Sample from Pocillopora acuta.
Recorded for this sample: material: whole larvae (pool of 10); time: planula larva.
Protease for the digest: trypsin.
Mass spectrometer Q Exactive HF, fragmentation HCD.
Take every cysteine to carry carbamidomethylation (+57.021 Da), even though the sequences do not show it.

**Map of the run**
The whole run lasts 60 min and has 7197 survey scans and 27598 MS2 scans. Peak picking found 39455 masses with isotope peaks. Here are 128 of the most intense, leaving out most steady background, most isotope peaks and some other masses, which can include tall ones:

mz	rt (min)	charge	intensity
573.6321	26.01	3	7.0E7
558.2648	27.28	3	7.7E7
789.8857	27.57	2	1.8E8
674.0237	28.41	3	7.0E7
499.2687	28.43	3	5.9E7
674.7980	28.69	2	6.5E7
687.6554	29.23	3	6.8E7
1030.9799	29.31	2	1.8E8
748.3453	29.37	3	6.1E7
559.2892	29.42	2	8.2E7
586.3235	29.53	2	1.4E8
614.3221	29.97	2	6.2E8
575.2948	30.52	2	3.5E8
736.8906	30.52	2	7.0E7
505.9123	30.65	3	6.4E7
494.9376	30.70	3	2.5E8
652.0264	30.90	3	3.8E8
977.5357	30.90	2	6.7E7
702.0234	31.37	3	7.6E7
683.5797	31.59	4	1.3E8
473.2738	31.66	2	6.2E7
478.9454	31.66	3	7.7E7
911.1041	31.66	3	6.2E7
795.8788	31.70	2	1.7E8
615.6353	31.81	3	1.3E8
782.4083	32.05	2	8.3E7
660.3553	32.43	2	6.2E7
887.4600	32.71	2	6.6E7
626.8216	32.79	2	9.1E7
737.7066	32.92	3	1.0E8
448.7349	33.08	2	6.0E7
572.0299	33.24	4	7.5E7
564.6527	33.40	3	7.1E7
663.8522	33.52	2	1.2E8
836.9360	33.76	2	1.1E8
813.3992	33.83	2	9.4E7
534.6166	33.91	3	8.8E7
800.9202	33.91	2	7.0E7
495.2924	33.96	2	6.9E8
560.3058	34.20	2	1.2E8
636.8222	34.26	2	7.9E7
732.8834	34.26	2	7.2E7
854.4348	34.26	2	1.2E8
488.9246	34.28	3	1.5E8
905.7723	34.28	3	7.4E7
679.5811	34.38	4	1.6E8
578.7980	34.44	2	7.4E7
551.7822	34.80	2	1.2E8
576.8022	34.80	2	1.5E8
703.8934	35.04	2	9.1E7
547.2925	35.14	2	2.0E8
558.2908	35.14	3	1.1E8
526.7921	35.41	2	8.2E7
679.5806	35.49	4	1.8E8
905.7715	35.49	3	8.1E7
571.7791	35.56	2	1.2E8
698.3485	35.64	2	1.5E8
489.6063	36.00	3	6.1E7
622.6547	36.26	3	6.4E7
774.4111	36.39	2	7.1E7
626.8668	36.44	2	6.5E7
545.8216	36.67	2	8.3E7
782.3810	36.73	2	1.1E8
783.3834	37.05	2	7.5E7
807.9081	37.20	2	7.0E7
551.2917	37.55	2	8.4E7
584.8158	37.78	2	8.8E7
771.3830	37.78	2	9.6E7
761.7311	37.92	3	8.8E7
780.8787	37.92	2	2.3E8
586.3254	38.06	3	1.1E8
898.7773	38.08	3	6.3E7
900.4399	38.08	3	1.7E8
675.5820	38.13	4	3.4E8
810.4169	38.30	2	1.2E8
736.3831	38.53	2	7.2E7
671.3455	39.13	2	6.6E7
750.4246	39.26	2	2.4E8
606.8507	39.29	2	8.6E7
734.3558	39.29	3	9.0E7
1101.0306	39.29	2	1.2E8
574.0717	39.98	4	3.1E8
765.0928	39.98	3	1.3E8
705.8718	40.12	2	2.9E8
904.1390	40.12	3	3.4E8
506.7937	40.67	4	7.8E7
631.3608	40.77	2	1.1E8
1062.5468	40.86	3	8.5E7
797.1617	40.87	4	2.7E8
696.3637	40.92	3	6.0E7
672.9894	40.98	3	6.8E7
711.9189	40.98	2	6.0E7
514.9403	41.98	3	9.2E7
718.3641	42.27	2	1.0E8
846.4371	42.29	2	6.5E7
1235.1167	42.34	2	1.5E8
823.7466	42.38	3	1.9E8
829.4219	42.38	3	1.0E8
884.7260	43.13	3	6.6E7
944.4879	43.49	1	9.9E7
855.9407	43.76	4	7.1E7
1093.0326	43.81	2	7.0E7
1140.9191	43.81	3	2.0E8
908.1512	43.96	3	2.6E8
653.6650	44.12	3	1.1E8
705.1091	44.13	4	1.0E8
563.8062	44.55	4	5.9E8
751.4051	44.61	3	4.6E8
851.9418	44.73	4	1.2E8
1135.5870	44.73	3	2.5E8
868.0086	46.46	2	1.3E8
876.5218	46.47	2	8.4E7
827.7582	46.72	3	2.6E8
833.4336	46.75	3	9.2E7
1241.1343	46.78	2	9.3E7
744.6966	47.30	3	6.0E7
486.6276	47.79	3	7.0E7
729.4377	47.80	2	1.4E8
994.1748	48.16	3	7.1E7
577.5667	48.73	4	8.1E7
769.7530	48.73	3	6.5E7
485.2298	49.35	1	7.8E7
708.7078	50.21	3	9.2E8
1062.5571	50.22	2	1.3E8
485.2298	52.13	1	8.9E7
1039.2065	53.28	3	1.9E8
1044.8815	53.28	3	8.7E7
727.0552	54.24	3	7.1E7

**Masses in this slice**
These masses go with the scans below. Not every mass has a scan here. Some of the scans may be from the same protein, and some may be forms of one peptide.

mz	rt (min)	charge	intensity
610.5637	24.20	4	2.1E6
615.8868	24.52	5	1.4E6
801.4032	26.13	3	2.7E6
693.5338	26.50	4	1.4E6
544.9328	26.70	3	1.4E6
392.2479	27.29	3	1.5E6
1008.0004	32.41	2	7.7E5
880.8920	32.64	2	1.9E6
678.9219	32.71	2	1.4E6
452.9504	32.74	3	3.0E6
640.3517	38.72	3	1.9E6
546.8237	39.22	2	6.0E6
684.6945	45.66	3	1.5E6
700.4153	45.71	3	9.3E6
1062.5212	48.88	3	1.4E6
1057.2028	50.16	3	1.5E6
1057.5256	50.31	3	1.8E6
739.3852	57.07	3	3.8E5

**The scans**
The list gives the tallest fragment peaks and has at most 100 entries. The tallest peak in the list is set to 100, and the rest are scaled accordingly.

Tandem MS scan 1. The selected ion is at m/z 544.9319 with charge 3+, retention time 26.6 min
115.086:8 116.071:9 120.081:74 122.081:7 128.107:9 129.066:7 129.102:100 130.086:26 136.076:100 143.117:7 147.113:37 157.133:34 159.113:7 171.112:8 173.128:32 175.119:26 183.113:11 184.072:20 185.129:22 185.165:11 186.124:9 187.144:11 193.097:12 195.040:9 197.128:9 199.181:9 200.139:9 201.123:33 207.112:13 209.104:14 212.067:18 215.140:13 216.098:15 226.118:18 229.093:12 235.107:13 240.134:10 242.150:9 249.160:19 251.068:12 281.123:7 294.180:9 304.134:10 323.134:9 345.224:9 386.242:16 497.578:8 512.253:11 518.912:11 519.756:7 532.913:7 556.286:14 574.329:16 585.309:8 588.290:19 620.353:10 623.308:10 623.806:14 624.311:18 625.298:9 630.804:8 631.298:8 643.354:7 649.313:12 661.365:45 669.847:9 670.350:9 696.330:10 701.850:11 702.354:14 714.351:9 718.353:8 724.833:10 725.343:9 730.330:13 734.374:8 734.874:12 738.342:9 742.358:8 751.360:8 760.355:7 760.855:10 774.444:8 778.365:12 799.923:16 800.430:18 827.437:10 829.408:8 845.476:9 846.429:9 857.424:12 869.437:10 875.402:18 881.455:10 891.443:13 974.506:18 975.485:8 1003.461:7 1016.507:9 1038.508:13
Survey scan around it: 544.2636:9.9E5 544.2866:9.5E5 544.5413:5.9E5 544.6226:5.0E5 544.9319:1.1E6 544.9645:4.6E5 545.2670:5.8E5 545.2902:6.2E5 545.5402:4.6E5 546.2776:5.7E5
What it could be: {"IAGMGSLQHDYDAVR": "near certain"}
Peaks accounted for:
* 136.076 = imm Y
* 157.133 = a2
* 175.119 = y1
* 185.129 = b2
* 242.150 = b3
* 345.224 = y3
* 623.308 = y5
* 630.804 = y11++
* 696.330 = y12++
* 724.833 = y13++
* 738.342 = y6
* 760.355 = y14++
* 760.855 = y14++ isotope
* 875.402 = y7
* 1003.461 = y8

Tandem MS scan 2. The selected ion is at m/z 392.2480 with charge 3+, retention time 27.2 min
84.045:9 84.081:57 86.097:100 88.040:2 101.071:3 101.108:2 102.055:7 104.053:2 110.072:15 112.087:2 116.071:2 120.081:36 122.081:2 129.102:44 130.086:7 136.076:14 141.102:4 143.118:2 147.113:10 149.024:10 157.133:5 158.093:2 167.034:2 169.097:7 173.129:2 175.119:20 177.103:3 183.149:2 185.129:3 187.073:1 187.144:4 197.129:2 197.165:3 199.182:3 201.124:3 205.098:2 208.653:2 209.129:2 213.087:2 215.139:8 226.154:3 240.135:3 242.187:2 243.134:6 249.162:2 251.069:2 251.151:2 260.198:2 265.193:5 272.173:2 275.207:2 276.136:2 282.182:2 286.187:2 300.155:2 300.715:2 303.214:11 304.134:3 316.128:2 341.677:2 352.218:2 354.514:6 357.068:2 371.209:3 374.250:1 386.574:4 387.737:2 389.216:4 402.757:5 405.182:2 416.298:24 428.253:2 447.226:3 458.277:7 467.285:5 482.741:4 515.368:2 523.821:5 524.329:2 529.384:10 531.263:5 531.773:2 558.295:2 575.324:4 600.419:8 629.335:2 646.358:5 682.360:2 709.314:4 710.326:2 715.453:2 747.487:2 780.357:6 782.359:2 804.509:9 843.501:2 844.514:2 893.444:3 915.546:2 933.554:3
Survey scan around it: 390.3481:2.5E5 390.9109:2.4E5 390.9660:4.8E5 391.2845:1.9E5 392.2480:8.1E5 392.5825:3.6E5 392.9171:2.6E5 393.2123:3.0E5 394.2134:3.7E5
What it could be: {"KLEGFALLKR": "near certain"}
Peaks accounted for:
* 84.045 = imm E-H2O
* 84.081 = imm K-NH3
* 86.097 = imm L/I
* 101.108 = a1
* 102.055 = imm E
* 112.087 = imm R-NH3
* 120.081 = imm F
* 157.133 = internal AL-CO
* 158.093 = y1-NH3
* 175.119 = y1
* 177.103 = internal GF-CO
* 185.129 = internal AL
* 187.073 = internal EG
* 205.098 = internal GF
* 208.653 = y3++
* 215.139 = internal LE-CO
* 242.187 = b2
* 243.134 = internal LE
* 265.193 = y4++
* 276.136 = internal GFA
* 286.187 = y2-NH3
* 300.155 = internal LEG
* 300.715 = y5++
* 303.214 = y2
* 374.250 = y6++
* 386.574 = p-NH3+++
* 389.216 = internal GFAL
* 402.757 = y7++
* 416.298 = y3
* 428.253 = b4
* 447.226 = internal LEGF
* 458.277 = y8-H2O++
* 467.285 = y8++
* 523.821 = y9++
* 529.384 = y4
* 558.295 = b5-NH3
* 575.324 = b5
* 600.419 = y5
* 629.335 = b6-NH3
* 646.358 = b6
* 747.487 = y6
* 804.509 = y7
* 915.546 = y8-H2O
* 933.554 = y8

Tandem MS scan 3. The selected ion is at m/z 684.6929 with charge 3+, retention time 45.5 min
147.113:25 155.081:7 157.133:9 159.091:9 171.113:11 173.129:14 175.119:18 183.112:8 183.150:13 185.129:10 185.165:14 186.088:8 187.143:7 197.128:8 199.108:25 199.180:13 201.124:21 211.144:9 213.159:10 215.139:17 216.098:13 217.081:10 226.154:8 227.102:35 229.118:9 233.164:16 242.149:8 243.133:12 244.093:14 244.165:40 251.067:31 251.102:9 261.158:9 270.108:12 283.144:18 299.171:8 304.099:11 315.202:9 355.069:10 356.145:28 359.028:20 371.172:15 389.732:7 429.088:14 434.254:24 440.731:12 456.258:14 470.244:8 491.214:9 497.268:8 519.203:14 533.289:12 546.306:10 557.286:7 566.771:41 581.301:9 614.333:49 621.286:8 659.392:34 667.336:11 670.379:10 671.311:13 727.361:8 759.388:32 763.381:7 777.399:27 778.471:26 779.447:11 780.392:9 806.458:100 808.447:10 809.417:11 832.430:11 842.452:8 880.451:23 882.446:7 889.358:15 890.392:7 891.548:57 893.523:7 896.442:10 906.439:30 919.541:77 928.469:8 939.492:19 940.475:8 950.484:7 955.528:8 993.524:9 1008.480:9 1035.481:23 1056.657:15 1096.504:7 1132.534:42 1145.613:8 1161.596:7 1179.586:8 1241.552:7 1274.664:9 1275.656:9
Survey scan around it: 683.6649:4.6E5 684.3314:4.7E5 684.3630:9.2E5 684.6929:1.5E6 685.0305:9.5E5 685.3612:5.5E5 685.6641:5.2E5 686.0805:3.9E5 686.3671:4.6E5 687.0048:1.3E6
What it could be: {"FRLELFLPEEYPMAAPK picked at isotope +1": "near certain"}
Peaks accounted for:
* 147.113 = y1
* 226.154 = y2-H2O
* 244.165 = y2
* 315.202 = y3
* 356.145 = internal PEE
* 371.172 = internal PMAA
* 546.306 = b4
* 566.771 = y10++
* 614.333 = y6
* 659.392 = b5
* 759.388 = b12-NH3++
* 777.399 = y7
* 806.458 = b6
* 891.548 = a7
* 906.439 = y8
* 919.541 = b7
* 1035.481 = y9
* 1132.534 = y10

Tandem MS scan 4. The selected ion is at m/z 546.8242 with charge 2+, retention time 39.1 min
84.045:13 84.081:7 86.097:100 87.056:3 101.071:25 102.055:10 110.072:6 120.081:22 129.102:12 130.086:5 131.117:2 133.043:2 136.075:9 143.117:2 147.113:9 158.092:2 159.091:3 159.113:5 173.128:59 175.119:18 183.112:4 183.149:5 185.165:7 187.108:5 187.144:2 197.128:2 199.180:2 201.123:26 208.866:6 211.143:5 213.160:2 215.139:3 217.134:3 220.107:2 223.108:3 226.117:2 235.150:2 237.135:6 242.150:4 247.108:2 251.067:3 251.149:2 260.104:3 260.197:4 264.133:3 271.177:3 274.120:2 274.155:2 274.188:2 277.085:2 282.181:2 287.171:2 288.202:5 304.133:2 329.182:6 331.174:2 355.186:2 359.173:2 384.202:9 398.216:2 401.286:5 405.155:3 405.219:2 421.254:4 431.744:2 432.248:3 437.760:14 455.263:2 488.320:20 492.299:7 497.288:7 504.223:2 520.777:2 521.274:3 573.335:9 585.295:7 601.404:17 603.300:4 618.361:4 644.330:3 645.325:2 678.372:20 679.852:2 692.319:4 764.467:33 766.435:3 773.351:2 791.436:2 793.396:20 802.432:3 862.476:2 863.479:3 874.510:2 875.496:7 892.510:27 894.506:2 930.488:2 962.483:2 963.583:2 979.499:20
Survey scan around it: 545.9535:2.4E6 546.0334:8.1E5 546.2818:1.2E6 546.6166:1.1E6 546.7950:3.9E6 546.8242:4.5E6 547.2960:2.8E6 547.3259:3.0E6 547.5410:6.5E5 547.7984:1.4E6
What it could be: {"SLQYLSLLR": "near certain"}
Peaks accounted for:
* 84.045 = imm Q-NH3
* 86.097 = imm L/I
* 101.071 = imm Q
* 136.075 = imm Y
* 158.092 = y1-NH3
* 173.128 = a2
* 175.119 = y1
* 183.112 = b2-H2O
* 201.123 = b2
* 242.150 = internal LQ
* 271.177 = y2-NH3
* 288.202 = y2
* 329.182 = b3
* 401.286 = y3
* 437.760 = y7-H2O++
* 488.320 = y4
* 601.404 = y5
* 764.467 = y6
* 874.510 = y7-H2O
* 875.496 = y7-NH3

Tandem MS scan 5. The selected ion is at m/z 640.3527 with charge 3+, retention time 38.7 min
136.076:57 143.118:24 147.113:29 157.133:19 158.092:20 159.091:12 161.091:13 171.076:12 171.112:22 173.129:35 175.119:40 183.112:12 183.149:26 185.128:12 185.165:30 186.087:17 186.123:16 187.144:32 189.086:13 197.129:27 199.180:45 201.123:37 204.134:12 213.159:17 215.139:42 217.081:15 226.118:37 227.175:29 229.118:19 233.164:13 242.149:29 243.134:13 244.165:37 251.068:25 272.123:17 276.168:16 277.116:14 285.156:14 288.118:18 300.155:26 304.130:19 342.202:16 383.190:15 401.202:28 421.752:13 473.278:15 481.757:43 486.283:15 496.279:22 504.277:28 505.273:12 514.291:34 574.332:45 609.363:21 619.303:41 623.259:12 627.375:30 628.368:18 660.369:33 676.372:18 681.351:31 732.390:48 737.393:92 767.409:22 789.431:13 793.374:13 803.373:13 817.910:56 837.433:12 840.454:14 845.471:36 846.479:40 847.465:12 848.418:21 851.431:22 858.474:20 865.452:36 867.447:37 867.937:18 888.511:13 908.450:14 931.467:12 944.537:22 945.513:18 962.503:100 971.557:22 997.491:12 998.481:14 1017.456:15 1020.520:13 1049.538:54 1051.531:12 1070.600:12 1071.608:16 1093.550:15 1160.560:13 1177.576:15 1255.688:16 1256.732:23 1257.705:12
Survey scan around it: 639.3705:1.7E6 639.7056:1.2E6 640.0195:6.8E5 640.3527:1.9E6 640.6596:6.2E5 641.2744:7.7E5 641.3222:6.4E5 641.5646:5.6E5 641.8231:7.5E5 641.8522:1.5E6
What it could be: {"LTADLILQSPQYTNALR picked at isotope +2": "near certain"}
Peaks accounted for:
* 136.076 = imm Y
* 158.092 = y1-NH3
* 175.119 = y1
* 187.144 = a2
* 197.129 = b2-H2O
* 215.139 = b2
* 288.118 = internal TAD
* 300.155 = internal ADL
* 342.202 = internal DLI
* 383.190 = b4-H2O
* 401.202 = b4
* 473.278 = y4
* 481.757 = y8++
* 496.279 = b5-H2O
* 514.291 = b5
* 574.332 = y5
* 609.363 = b6-H2O
* 627.375 = b6
* 737.393 = y6
* 848.418 = y7-NH3
* 865.452 = y7
* 962.503 = y8
* 1049.538 = y9
* 1160.560 = y10-NH3

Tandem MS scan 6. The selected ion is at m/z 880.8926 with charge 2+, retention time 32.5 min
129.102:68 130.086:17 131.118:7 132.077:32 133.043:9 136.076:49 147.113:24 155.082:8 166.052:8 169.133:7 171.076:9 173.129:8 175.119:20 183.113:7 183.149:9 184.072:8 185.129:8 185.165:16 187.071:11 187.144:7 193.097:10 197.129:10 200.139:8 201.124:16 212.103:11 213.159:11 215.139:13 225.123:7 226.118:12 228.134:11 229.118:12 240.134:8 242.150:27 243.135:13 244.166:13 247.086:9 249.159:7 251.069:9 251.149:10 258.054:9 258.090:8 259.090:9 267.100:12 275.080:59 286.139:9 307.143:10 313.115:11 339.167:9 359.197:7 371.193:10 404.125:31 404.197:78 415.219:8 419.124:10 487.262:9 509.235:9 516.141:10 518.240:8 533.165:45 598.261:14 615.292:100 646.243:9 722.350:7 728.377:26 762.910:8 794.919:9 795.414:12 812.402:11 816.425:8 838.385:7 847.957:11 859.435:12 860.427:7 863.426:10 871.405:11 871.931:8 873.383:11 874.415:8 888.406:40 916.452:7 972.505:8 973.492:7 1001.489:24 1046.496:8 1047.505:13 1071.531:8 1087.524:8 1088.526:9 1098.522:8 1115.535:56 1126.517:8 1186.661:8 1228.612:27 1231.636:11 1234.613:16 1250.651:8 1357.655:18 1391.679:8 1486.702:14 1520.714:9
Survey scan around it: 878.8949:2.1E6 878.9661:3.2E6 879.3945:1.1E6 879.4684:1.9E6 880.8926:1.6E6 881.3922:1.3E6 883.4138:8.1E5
What it could be: {"NCEEINLCLPNPCK": "near certain"}
Peaks accounted for:
* 129.102 = y1-H2O
* 130.086 = y1-NH3
* 133.043 = imm C(cam)
* 147.113 = y1
* 200.139 = internal IN-CO
* 212.103 = internal PN
* 215.139 = internal EI-CO
* 225.123 = internal EI-H2O
* 228.134 = internal IN
* 243.135 = internal EI
* 247.086 = a2
* 258.054 = b2-NH3
* 258.090 = internal PC
* 259.090 = internal EE
* 275.080 = b2
* 307.143 = y2
* 404.125 = b3
* 404.197 = y3
* 419.124 = internal CEE
* 516.141 = b4-NH3
* 518.240 = y4
* 533.165 = b4
* 598.261 = y5-NH3
* 615.292 = y5
* 646.243 = b5
* 728.377 = y6
* 873.383 = b7
* 888.406 = y7
* 1001.489 = y8
* 1115.535 = y9
* 1228.612 = y10
* 1357.655 = y11
* 1486.702 = y12

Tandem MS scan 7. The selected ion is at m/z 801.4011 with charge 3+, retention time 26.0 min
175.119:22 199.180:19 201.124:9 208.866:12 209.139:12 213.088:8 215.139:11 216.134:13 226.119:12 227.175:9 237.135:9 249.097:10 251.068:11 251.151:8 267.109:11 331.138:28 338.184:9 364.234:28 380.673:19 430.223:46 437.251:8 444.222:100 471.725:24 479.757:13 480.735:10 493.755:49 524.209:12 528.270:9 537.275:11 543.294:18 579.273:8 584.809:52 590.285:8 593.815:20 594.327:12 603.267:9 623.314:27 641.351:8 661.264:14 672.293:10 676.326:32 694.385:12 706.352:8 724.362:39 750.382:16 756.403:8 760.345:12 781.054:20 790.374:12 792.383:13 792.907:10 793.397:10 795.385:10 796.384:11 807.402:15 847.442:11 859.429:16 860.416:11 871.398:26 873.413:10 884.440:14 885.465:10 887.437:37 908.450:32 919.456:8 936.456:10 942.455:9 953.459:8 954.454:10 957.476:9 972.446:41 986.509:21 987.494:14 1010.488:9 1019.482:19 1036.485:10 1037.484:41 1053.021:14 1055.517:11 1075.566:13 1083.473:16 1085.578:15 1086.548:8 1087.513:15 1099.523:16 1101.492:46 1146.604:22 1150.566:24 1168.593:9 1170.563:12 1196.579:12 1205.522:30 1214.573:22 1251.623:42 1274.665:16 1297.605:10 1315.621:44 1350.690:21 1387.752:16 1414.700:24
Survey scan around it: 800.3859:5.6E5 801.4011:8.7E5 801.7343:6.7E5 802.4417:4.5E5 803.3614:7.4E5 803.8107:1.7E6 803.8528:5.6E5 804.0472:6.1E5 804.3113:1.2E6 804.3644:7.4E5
What it could be: {"VSELIM(ox)QMGSIVNPLLYCYR": "long shot", "VSELIMQM(ox)GSIVNPLLYCYR": "long shot"}
Peaks accounted for, assuming the first:
* 175.119 = y1
* 331.138 = y4++
* 338.184 = y2
* 444.222 = y6++
* 661.264 = y4
* 793.397 = y13++
* 795.385 = p-H2O+++
* 887.437 = y6
* 987.494 = y16++
* 1099.523 = y18-H2O++
Likely also present: ILHEAEGHVVTLETM(ox)TGEVYR (3+, m/z 800.73): b2 227.175, b3 364.234, y3 437.251, y5 623.314, y6 724.362, y7 871.398, y8 972.446, y10 1214.573, y11 1315.621

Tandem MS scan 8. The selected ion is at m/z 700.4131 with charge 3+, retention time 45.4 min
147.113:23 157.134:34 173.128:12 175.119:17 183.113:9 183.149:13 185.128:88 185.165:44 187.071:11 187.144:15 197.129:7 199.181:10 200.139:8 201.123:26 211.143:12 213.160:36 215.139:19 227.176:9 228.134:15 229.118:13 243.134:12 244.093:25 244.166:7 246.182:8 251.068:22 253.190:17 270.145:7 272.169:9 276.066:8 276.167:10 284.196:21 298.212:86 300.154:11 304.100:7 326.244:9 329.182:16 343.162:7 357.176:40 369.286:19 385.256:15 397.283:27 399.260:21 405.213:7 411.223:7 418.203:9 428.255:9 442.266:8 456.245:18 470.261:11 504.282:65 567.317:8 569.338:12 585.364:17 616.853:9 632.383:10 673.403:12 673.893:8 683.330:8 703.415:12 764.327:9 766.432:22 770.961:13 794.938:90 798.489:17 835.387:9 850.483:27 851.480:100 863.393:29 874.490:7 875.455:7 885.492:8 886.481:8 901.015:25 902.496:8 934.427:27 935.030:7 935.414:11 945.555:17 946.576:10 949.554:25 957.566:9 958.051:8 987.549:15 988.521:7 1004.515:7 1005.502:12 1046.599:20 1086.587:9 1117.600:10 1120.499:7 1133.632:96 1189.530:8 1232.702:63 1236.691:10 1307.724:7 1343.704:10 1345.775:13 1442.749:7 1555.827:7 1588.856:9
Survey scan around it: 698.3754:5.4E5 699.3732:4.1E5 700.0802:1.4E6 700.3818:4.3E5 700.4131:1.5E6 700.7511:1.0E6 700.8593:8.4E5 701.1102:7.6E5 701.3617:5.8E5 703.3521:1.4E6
What it could be: not identified
Part of the spectrum fits: LALVLGGEIVSTFGRPELVK (3+, m/z 700.08): y1 147.113, b2 185.128, y2 246.182, b3 298.212, b4 397.283, y5 585.364, y7 798.489, y8 945.555, y9 1046.599, y10 1133.632, y11 1232.702, y12 1345.775

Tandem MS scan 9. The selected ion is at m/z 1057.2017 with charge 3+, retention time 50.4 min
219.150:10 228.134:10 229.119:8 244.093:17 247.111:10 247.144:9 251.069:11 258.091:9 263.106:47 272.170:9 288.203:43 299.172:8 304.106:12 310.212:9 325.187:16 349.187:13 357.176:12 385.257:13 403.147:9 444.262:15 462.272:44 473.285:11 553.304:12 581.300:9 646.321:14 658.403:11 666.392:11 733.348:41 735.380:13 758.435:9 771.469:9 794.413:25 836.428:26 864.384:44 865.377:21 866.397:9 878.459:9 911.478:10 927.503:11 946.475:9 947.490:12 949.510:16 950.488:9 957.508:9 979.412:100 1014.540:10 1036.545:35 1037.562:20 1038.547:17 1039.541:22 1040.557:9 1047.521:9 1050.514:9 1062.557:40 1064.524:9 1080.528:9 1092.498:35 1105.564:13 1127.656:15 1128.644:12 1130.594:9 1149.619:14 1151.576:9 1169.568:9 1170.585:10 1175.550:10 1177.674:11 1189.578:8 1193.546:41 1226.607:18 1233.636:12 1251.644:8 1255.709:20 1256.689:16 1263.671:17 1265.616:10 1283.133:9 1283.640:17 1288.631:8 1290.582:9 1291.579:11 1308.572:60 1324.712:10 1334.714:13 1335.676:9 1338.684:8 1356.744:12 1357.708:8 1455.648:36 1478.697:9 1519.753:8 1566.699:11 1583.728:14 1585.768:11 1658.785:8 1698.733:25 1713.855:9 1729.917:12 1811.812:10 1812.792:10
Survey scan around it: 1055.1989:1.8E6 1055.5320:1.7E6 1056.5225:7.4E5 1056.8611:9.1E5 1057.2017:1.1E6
What it could be: {"GYKIPVIENLGATLDQFDTIDMSENDIR picked at isotope +2": "very likely"}
Peaks accounted for:
* 228.134 = internal NL
* 229.119 = internal LD
* 244.093 = internal EN
* 288.203 = y2
* 310.212 = internal IPV
* 349.187 = b3
* 357.176 = internal IEN
* 444.262 = b4-H2O
* 462.272 = b4
* 646.321 = y5
* 658.403 = b6
* 733.348 = y6
* 771.469 = b7
* 864.384 = y7
* 979.412 = y8
* 1038.547 = b19++
* 1050.514 = p-H2O+++
* 1092.498 = y9
* 1127.656 = b10
* 1175.550 = y10-H2O
* 1193.546 = y10
* 1255.709 = b12
* 1290.582 = y11-H2O
* 1291.579 = y11-H2O isotope
* 1308.572 = y11
* 1356.744 = b13
* 1455.648 = y12
* 1566.699 = y13-NH3
* 1583.728 = y13
* 1698.733 = y14
* 1811.812 = y15

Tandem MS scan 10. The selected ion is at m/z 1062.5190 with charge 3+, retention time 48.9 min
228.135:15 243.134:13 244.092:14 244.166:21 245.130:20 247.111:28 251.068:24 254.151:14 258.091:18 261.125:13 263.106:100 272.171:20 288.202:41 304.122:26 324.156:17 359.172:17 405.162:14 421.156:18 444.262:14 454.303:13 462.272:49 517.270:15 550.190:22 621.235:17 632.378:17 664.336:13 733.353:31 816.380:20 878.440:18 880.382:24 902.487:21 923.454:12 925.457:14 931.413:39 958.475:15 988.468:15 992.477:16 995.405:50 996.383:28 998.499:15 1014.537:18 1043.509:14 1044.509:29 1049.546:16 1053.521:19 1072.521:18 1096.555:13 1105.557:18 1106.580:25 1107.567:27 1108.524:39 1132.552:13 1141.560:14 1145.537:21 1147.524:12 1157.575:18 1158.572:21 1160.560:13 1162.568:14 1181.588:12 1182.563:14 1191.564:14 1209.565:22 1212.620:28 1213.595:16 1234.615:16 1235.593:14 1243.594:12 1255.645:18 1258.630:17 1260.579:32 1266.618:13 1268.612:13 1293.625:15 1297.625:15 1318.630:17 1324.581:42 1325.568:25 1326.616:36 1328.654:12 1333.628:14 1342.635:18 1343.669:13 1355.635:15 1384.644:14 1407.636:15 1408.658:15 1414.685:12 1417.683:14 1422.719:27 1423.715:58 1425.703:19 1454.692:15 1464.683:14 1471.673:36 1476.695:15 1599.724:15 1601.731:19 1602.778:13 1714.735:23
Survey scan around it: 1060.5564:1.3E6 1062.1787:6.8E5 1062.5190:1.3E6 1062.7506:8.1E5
What it could be: {"GYKIPVIEN(deam)LGATLDQFDTIDM(ox)SENDIR picked at isotope +1": "toss-up", "GYKIPVIENLGATLDQFDTIDM(ox)SENDIR picked at isotope +2": "long shot"}
Peaks accounted for, assuming the first:
* 288.202 = y2
* 444.262 = b4-H2O
* 462.272 = b4
* 517.270 = y4
* 733.353 = y6
* 880.382 = y7
* 931.413 = y8-CH4SO
* 995.405 = y8
* 1209.565 = y10
* 1260.579 = y11-CH4SO
* 1324.581 = y11
* 1407.636 = y12-CH4SO
* 1599.724 = y13
* 1714.735 = y14

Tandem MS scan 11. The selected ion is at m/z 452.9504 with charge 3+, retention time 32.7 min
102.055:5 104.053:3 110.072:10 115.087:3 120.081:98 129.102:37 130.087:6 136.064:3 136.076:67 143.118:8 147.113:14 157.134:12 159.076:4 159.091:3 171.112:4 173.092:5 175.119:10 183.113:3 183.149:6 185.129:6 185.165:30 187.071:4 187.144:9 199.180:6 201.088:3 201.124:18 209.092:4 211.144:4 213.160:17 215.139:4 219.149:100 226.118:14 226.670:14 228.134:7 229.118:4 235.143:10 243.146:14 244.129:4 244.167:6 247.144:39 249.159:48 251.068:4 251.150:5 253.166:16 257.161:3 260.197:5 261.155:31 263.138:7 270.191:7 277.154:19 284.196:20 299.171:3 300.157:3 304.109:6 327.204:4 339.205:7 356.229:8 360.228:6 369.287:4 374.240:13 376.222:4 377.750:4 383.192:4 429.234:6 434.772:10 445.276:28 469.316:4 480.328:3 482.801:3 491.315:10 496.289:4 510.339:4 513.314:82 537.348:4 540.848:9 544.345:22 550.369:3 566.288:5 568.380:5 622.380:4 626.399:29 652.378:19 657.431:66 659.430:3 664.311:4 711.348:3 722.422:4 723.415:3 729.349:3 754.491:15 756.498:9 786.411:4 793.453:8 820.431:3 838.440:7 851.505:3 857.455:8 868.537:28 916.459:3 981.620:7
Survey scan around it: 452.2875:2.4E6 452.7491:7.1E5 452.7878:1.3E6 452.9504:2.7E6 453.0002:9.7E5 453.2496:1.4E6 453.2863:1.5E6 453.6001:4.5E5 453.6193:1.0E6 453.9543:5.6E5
What it could be: {"LYVINKLPQLR": "near certain"}
Peaks accounted for:
* 136.076 = imm Y
* 175.119 = y1
* 249.159 = a2
* 257.161 = y4++
* 270.191 = y2-H2O
* 277.154 = b2
* 327.204 = internal VIN
* 339.205 = internal LPQ
* 356.229 = internal INK
* 376.222 = b3
* 377.750 = y6++
* 434.772 = y7++
* 469.316 = internal INKL
* 482.801 = y8-NH3++
* 491.315 = y8++
* 496.289 = y4-NH3
* 513.314 = y4
* 540.848 = y9++
* 622.380 = y10++
* 626.399 = y5
* 754.491 = y6
* 851.505 = y7-NH3
* 868.537 = y7
* 981.620 = y8

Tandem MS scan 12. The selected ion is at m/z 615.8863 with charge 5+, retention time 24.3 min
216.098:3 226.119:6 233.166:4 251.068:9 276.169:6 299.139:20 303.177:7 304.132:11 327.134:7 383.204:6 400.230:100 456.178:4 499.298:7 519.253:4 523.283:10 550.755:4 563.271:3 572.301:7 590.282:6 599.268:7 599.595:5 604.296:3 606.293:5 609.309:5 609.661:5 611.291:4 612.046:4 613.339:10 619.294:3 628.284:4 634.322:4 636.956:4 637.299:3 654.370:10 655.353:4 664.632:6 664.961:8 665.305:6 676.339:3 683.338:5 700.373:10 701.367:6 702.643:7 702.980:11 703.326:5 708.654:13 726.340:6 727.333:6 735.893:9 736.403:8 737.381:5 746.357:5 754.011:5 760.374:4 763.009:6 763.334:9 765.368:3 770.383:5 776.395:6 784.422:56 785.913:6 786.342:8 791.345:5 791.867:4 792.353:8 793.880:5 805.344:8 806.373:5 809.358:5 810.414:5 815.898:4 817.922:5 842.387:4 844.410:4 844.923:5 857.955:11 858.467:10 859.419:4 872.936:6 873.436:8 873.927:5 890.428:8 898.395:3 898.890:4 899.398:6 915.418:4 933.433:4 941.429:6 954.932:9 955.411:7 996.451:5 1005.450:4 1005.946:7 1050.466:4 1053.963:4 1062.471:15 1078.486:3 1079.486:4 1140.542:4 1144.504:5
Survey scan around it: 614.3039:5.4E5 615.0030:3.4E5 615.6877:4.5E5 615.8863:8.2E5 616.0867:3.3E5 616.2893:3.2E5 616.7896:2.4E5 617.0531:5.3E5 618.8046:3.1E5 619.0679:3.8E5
What it could be: {"YYELDKEHPHCHWLTNYSSNVPQR picked at isotope +2": "near certain"}
Peaks accounted for:
* 299.139 = a2
* 303.177 = y2
* 327.134 = b2
* 383.204 = y3-NH3
* 400.230 = y3
* 456.178 = b3
* 499.298 = y4
* 599.268 = b13+++
* 613.339 = y5
* 636.956 = b14+++
* 683.338 = y6-NH3
* 700.373 = y6
* 708.654 = b16+++
* 763.009 = b17+++
* 770.383 = y7-NH3
* 805.344 = b12++
* 898.395 = b13++
* 898.890 = b13++ isotope
* 899.398 = b13++ 2nd isotope
* 933.433 = y8-NH3
* 941.429 = b7
* 954.932 = b14++
* 996.451 = b15-H2O++
* 1005.450 = b15++
* 1005.946 = b15++ isotope
* 1053.963 = b16-NH3++
* 1062.471 = b16++
* 1078.486 = b8
* 1079.486 = b8 isotope

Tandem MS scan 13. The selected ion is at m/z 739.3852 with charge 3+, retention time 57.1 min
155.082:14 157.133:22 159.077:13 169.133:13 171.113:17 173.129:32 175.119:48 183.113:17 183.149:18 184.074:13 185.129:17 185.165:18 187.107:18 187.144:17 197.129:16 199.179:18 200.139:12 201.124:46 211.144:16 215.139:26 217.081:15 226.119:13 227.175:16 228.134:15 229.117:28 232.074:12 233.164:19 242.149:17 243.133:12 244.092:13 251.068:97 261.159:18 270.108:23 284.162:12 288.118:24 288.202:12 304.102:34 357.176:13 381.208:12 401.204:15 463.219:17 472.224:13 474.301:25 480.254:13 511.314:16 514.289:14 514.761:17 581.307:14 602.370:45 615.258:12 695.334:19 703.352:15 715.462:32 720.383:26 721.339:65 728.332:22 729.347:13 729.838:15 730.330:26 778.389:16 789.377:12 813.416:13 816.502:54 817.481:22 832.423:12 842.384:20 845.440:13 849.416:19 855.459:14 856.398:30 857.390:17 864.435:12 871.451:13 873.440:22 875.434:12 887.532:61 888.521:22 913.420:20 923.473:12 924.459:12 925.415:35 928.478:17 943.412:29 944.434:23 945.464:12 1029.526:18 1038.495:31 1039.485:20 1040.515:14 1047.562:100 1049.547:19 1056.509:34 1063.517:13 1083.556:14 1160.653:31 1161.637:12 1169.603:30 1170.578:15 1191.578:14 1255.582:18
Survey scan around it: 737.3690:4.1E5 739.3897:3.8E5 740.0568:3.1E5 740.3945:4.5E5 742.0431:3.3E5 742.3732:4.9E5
What it could be: {"AQYHDLQSLLCATLQSVLR": "near certain"}
Peaks accounted for:
* 175.119 = y1
* 288.202 = y2
* 357.176 = internal DLQ
* 463.219 = b8-H2O++
* 472.224 = b8++
* 474.301 = y4
* 602.370 = y5
* 615.258 = b5
* 728.332 = b6
* 816.502 = y7
* 856.398 = b7
* 887.532 = y8
* 925.415 = b8-H2O
* 943.412 = b8
* 1038.495 = b9-H2O
* 1039.485 = b9-NH3
* 1047.562 = y9
* 1056.509 = b9
* 1160.653 = y10
* 1169.603 = b10

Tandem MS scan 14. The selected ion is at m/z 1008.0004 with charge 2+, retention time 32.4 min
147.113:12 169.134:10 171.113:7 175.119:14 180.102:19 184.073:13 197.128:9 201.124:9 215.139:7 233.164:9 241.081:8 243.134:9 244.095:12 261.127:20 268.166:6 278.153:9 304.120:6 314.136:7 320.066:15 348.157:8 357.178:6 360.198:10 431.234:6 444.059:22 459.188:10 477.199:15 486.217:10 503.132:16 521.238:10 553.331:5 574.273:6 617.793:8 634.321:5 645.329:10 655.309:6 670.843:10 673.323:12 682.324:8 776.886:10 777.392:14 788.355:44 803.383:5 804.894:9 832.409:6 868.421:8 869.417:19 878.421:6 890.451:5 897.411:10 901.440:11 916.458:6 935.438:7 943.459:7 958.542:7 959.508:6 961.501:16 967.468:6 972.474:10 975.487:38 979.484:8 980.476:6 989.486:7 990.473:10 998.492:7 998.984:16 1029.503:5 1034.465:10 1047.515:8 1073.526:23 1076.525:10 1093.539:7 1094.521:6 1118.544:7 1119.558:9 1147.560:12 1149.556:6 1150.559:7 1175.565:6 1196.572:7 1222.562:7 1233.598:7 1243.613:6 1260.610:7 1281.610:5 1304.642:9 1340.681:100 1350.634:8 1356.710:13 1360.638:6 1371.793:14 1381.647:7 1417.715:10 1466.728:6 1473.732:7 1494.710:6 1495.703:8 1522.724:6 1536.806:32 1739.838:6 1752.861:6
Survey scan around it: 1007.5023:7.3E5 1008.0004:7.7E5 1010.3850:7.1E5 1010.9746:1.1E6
What it could be: {"LM(ox)SEPVPGITALPSEDNAR picked at isotope +2": "near certain"}
Peaks accounted for:
* 175.119 = y1
* 197.128 = b2-CH4SO
* 261.127 = b2
* 268.166 = internal PGI
* 314.136 = internal SEP
* 348.157 = b3
* 360.198 = y3
* 459.188 = b4-H2O
* 477.199 = b4
* 553.331 = internal PGITAL
* 645.329 = a6
* 655.309 = b6-H2O
* 670.843 = y13++
* 673.323 = b6
* 788.355 = y7
* 868.421 = y17-NH3++
* 901.440 = y8
* 972.474 = y9
* 998.492 = p-NH3++
* 1073.526 = y10
* 1243.613 = y12
* 1340.681 = y13
* 1536.806 = y15
* 1752.861 = y17

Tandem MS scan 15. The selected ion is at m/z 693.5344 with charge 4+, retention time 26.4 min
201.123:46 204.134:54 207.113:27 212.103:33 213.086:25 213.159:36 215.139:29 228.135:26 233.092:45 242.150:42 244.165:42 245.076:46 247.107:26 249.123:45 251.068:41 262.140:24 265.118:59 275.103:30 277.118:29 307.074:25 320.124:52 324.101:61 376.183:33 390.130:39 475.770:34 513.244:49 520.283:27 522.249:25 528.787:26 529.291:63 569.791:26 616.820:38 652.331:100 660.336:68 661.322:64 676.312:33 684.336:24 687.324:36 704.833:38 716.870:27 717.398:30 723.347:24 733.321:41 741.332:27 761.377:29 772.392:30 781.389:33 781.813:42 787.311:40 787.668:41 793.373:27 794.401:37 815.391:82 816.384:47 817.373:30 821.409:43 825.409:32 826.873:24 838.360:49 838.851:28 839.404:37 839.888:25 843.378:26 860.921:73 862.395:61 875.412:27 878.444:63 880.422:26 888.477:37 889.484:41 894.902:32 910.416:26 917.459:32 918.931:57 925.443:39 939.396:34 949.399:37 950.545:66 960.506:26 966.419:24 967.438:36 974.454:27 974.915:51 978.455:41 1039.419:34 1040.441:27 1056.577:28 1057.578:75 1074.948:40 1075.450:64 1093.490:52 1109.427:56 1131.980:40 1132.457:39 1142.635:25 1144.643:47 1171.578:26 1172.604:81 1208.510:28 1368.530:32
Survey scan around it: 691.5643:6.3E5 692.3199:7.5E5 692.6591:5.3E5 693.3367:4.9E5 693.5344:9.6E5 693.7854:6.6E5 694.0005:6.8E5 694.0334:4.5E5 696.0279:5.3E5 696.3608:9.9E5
What it could be: {"YCSPNAECILGHCVCSEGYHGDGK picked at isotope +1": "very likely"}
Peaks accounted for:
* 204.134 = y2
* 324.101 = b2
* 376.183 = y4
* 513.244 = y5
* 676.312 = y6
* 733.321 = y7
* 781.813 = b13++
* 838.360 = y15++
* 894.902 = y16++
* 949.399 = y9
* 974.915 = y17++
* 1039.419 = y18++
* 1074.948 = y19++
* 1075.450 = y19++ isotope
* 1109.427 = y10
* 1131.980 = y20++
* 1208.510 = b10
* 1368.530 = y12

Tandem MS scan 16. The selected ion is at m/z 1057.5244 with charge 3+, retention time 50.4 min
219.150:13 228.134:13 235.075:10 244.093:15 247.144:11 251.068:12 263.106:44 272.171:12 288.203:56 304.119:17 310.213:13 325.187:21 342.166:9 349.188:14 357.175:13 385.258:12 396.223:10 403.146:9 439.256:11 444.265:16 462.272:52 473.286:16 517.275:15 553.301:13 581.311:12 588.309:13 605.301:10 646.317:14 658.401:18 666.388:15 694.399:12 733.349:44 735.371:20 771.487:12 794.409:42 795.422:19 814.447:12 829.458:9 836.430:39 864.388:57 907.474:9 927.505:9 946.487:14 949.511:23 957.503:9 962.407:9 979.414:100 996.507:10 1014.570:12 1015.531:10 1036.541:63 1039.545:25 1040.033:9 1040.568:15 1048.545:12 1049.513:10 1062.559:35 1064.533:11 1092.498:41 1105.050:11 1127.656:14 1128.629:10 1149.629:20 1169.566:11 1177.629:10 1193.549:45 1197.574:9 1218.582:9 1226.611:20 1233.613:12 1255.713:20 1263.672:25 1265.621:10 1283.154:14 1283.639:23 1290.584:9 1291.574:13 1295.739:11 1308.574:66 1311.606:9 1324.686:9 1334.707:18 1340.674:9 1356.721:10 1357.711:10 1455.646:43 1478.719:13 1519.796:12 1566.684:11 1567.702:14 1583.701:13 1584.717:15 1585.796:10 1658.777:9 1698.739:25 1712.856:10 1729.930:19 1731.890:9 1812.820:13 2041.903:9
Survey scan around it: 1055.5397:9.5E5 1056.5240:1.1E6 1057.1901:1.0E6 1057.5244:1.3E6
What it could be: {"GYKIPVIENLGATLDQFDTIDMSENDIR picked at isotope +3": "near certain"}
Peaks accounted for:
* 288.203 = y2
* 310.213 = internal IPV
* 349.188 = b3
* 357.175 = internal IEN
* 439.256 = internal PVIE
* 444.265 = b4-H2O
* 462.272 = b4
* 517.275 = y4
* 553.301 = internal PVIEN
* 646.317 = y5
* 658.401 = b6
* 666.388 = internal PVIENL
* 733.349 = y6
* 771.487 = b7
* 864.388 = y7
* 979.414 = y8
* 1014.570 = b9
* 1092.498 = y9
* 1127.656 = b10
* 1193.549 = y10
* 1255.713 = b12
* 1290.584 = y11-H2O
* 1308.574 = y11
* 1455.646 = y12
* 1566.684 = y13-NH3
* 1583.701 = y13
* 1584.717 = y13 isotope
* 1698.739 = y14

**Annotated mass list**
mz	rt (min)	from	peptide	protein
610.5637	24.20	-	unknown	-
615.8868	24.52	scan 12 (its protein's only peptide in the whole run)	YYELDKEHPHCHWLTNYSSNVPQR picked at isotope +2	Coronin (A0A3M6T8J8) (rests on one peptide)
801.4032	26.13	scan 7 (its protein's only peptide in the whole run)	VSELIM(ox)QMGSIVNPLLYCYR (only a guess)	G-protein coupled receptors family 1 profile domain-containing protein (A0A3M6T9F8), if the peptide is right (rests on one peptide)
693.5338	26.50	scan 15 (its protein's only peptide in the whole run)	YCSPNAECILGHCVCSEGYHGDGK picked at isotope +1	EGF-like domain-containing protein (A0AAU9XTU8) (rests on one peptide)
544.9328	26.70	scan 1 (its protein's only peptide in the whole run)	IAGMGSLQHDYDAVR	SCP domain-containing protein (A0A3M6U8L0) (rests on one peptide)
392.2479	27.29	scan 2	KLEGFALLKR	U2A'/phosphoprotein 32 family A C-terminal domain-containing protein (A0AAU9WJB1)
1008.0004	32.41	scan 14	LM(ox)SEPVPGITALPSEDNAR picked at isotope +2	UBC core domain-containing protein (A0A3M6UGY3)
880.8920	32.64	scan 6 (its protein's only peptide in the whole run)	NCEEINLCLPNPCK	EGF-like domain-containing protein (A0AAU9XTU8) (rests on one peptide)
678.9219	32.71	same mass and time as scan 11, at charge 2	LYVINKLPQLR	U2A'/phosphoprotein 32 family A C-terminal domain-containing protein (A0AAU9WJB1)
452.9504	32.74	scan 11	LYVINKLPQLR	U2A'/phosphoprotein 32 family A C-terminal domain-containing protein (A0AAU9WJB1)
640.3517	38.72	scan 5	LTADLILQSPQYTNALR picked at isotope +2	U2A'/phosphoprotein 32 family A C-terminal domain-containing protein (A0AAU9WJB1)
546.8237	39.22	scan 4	SLQYLSLLR	U2A'/phosphoprotein 32 family A C-terminal domain-containing protein (A0AAU9WJB1)
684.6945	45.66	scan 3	FRLELFLPEEYPMAAPK picked at isotope +1	UBC core domain-containing protein (A0A3M6UGY3)
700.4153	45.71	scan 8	unknown	-
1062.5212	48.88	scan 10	GYKIPVIEN(deam)LGATLDQFDTIDM(ox)SENDIR picked at isotope +1 (uncertain)	U2A'/phosphoprotein 32 family A C-terminal domain-containing protein (A0AAU9WJB1)
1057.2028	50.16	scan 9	GYKIPVIENLGATLDQFDTIDMSENDIR picked at isotope +2	U2A'/phosphoprotein 32 family A C-terminal domain-containing protein (A0AAU9WJB1)
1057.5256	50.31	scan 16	GYKIPVIENLGATLDQFDTIDMSENDIR picked at isotope +3	U2A'/phosphoprotein 32 family A C-terminal domain-containing protein (A0AAU9WJB1)
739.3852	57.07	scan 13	AQYHDLQSLLCATLQSVLR	Importin N-terminal domain-containing protein (A0A3M6T8G2)

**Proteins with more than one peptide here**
- Scans 2, 4, 5, 9, 10, 11 and 16: 5 peptides of U2A'/phosphoprotein 32 family A C-terminal domain-containing protein (PMEA_00006815, A0AAU9WJB1, Pocillopora meandrina). These scans cover residues 3-19, 27-64, 113-121 and 132-142 of its 252 residues.
- Scans 3 and 14: 2 peptides of UBC core domain-containing protein (pdam_00010941, A0A3M6UGY3, Pocillopora damicornis). These scans cover residues 16-34 and 53-69 of its 152 residues.
- Scans 6 and 15: 2 peptides of EGF-like domain-containing protein (PMEA_00030486, A0AAU9XTU8, Pocillopora meandrina). These scans cover residues 210-223 and 389-412 of its 1478 residues.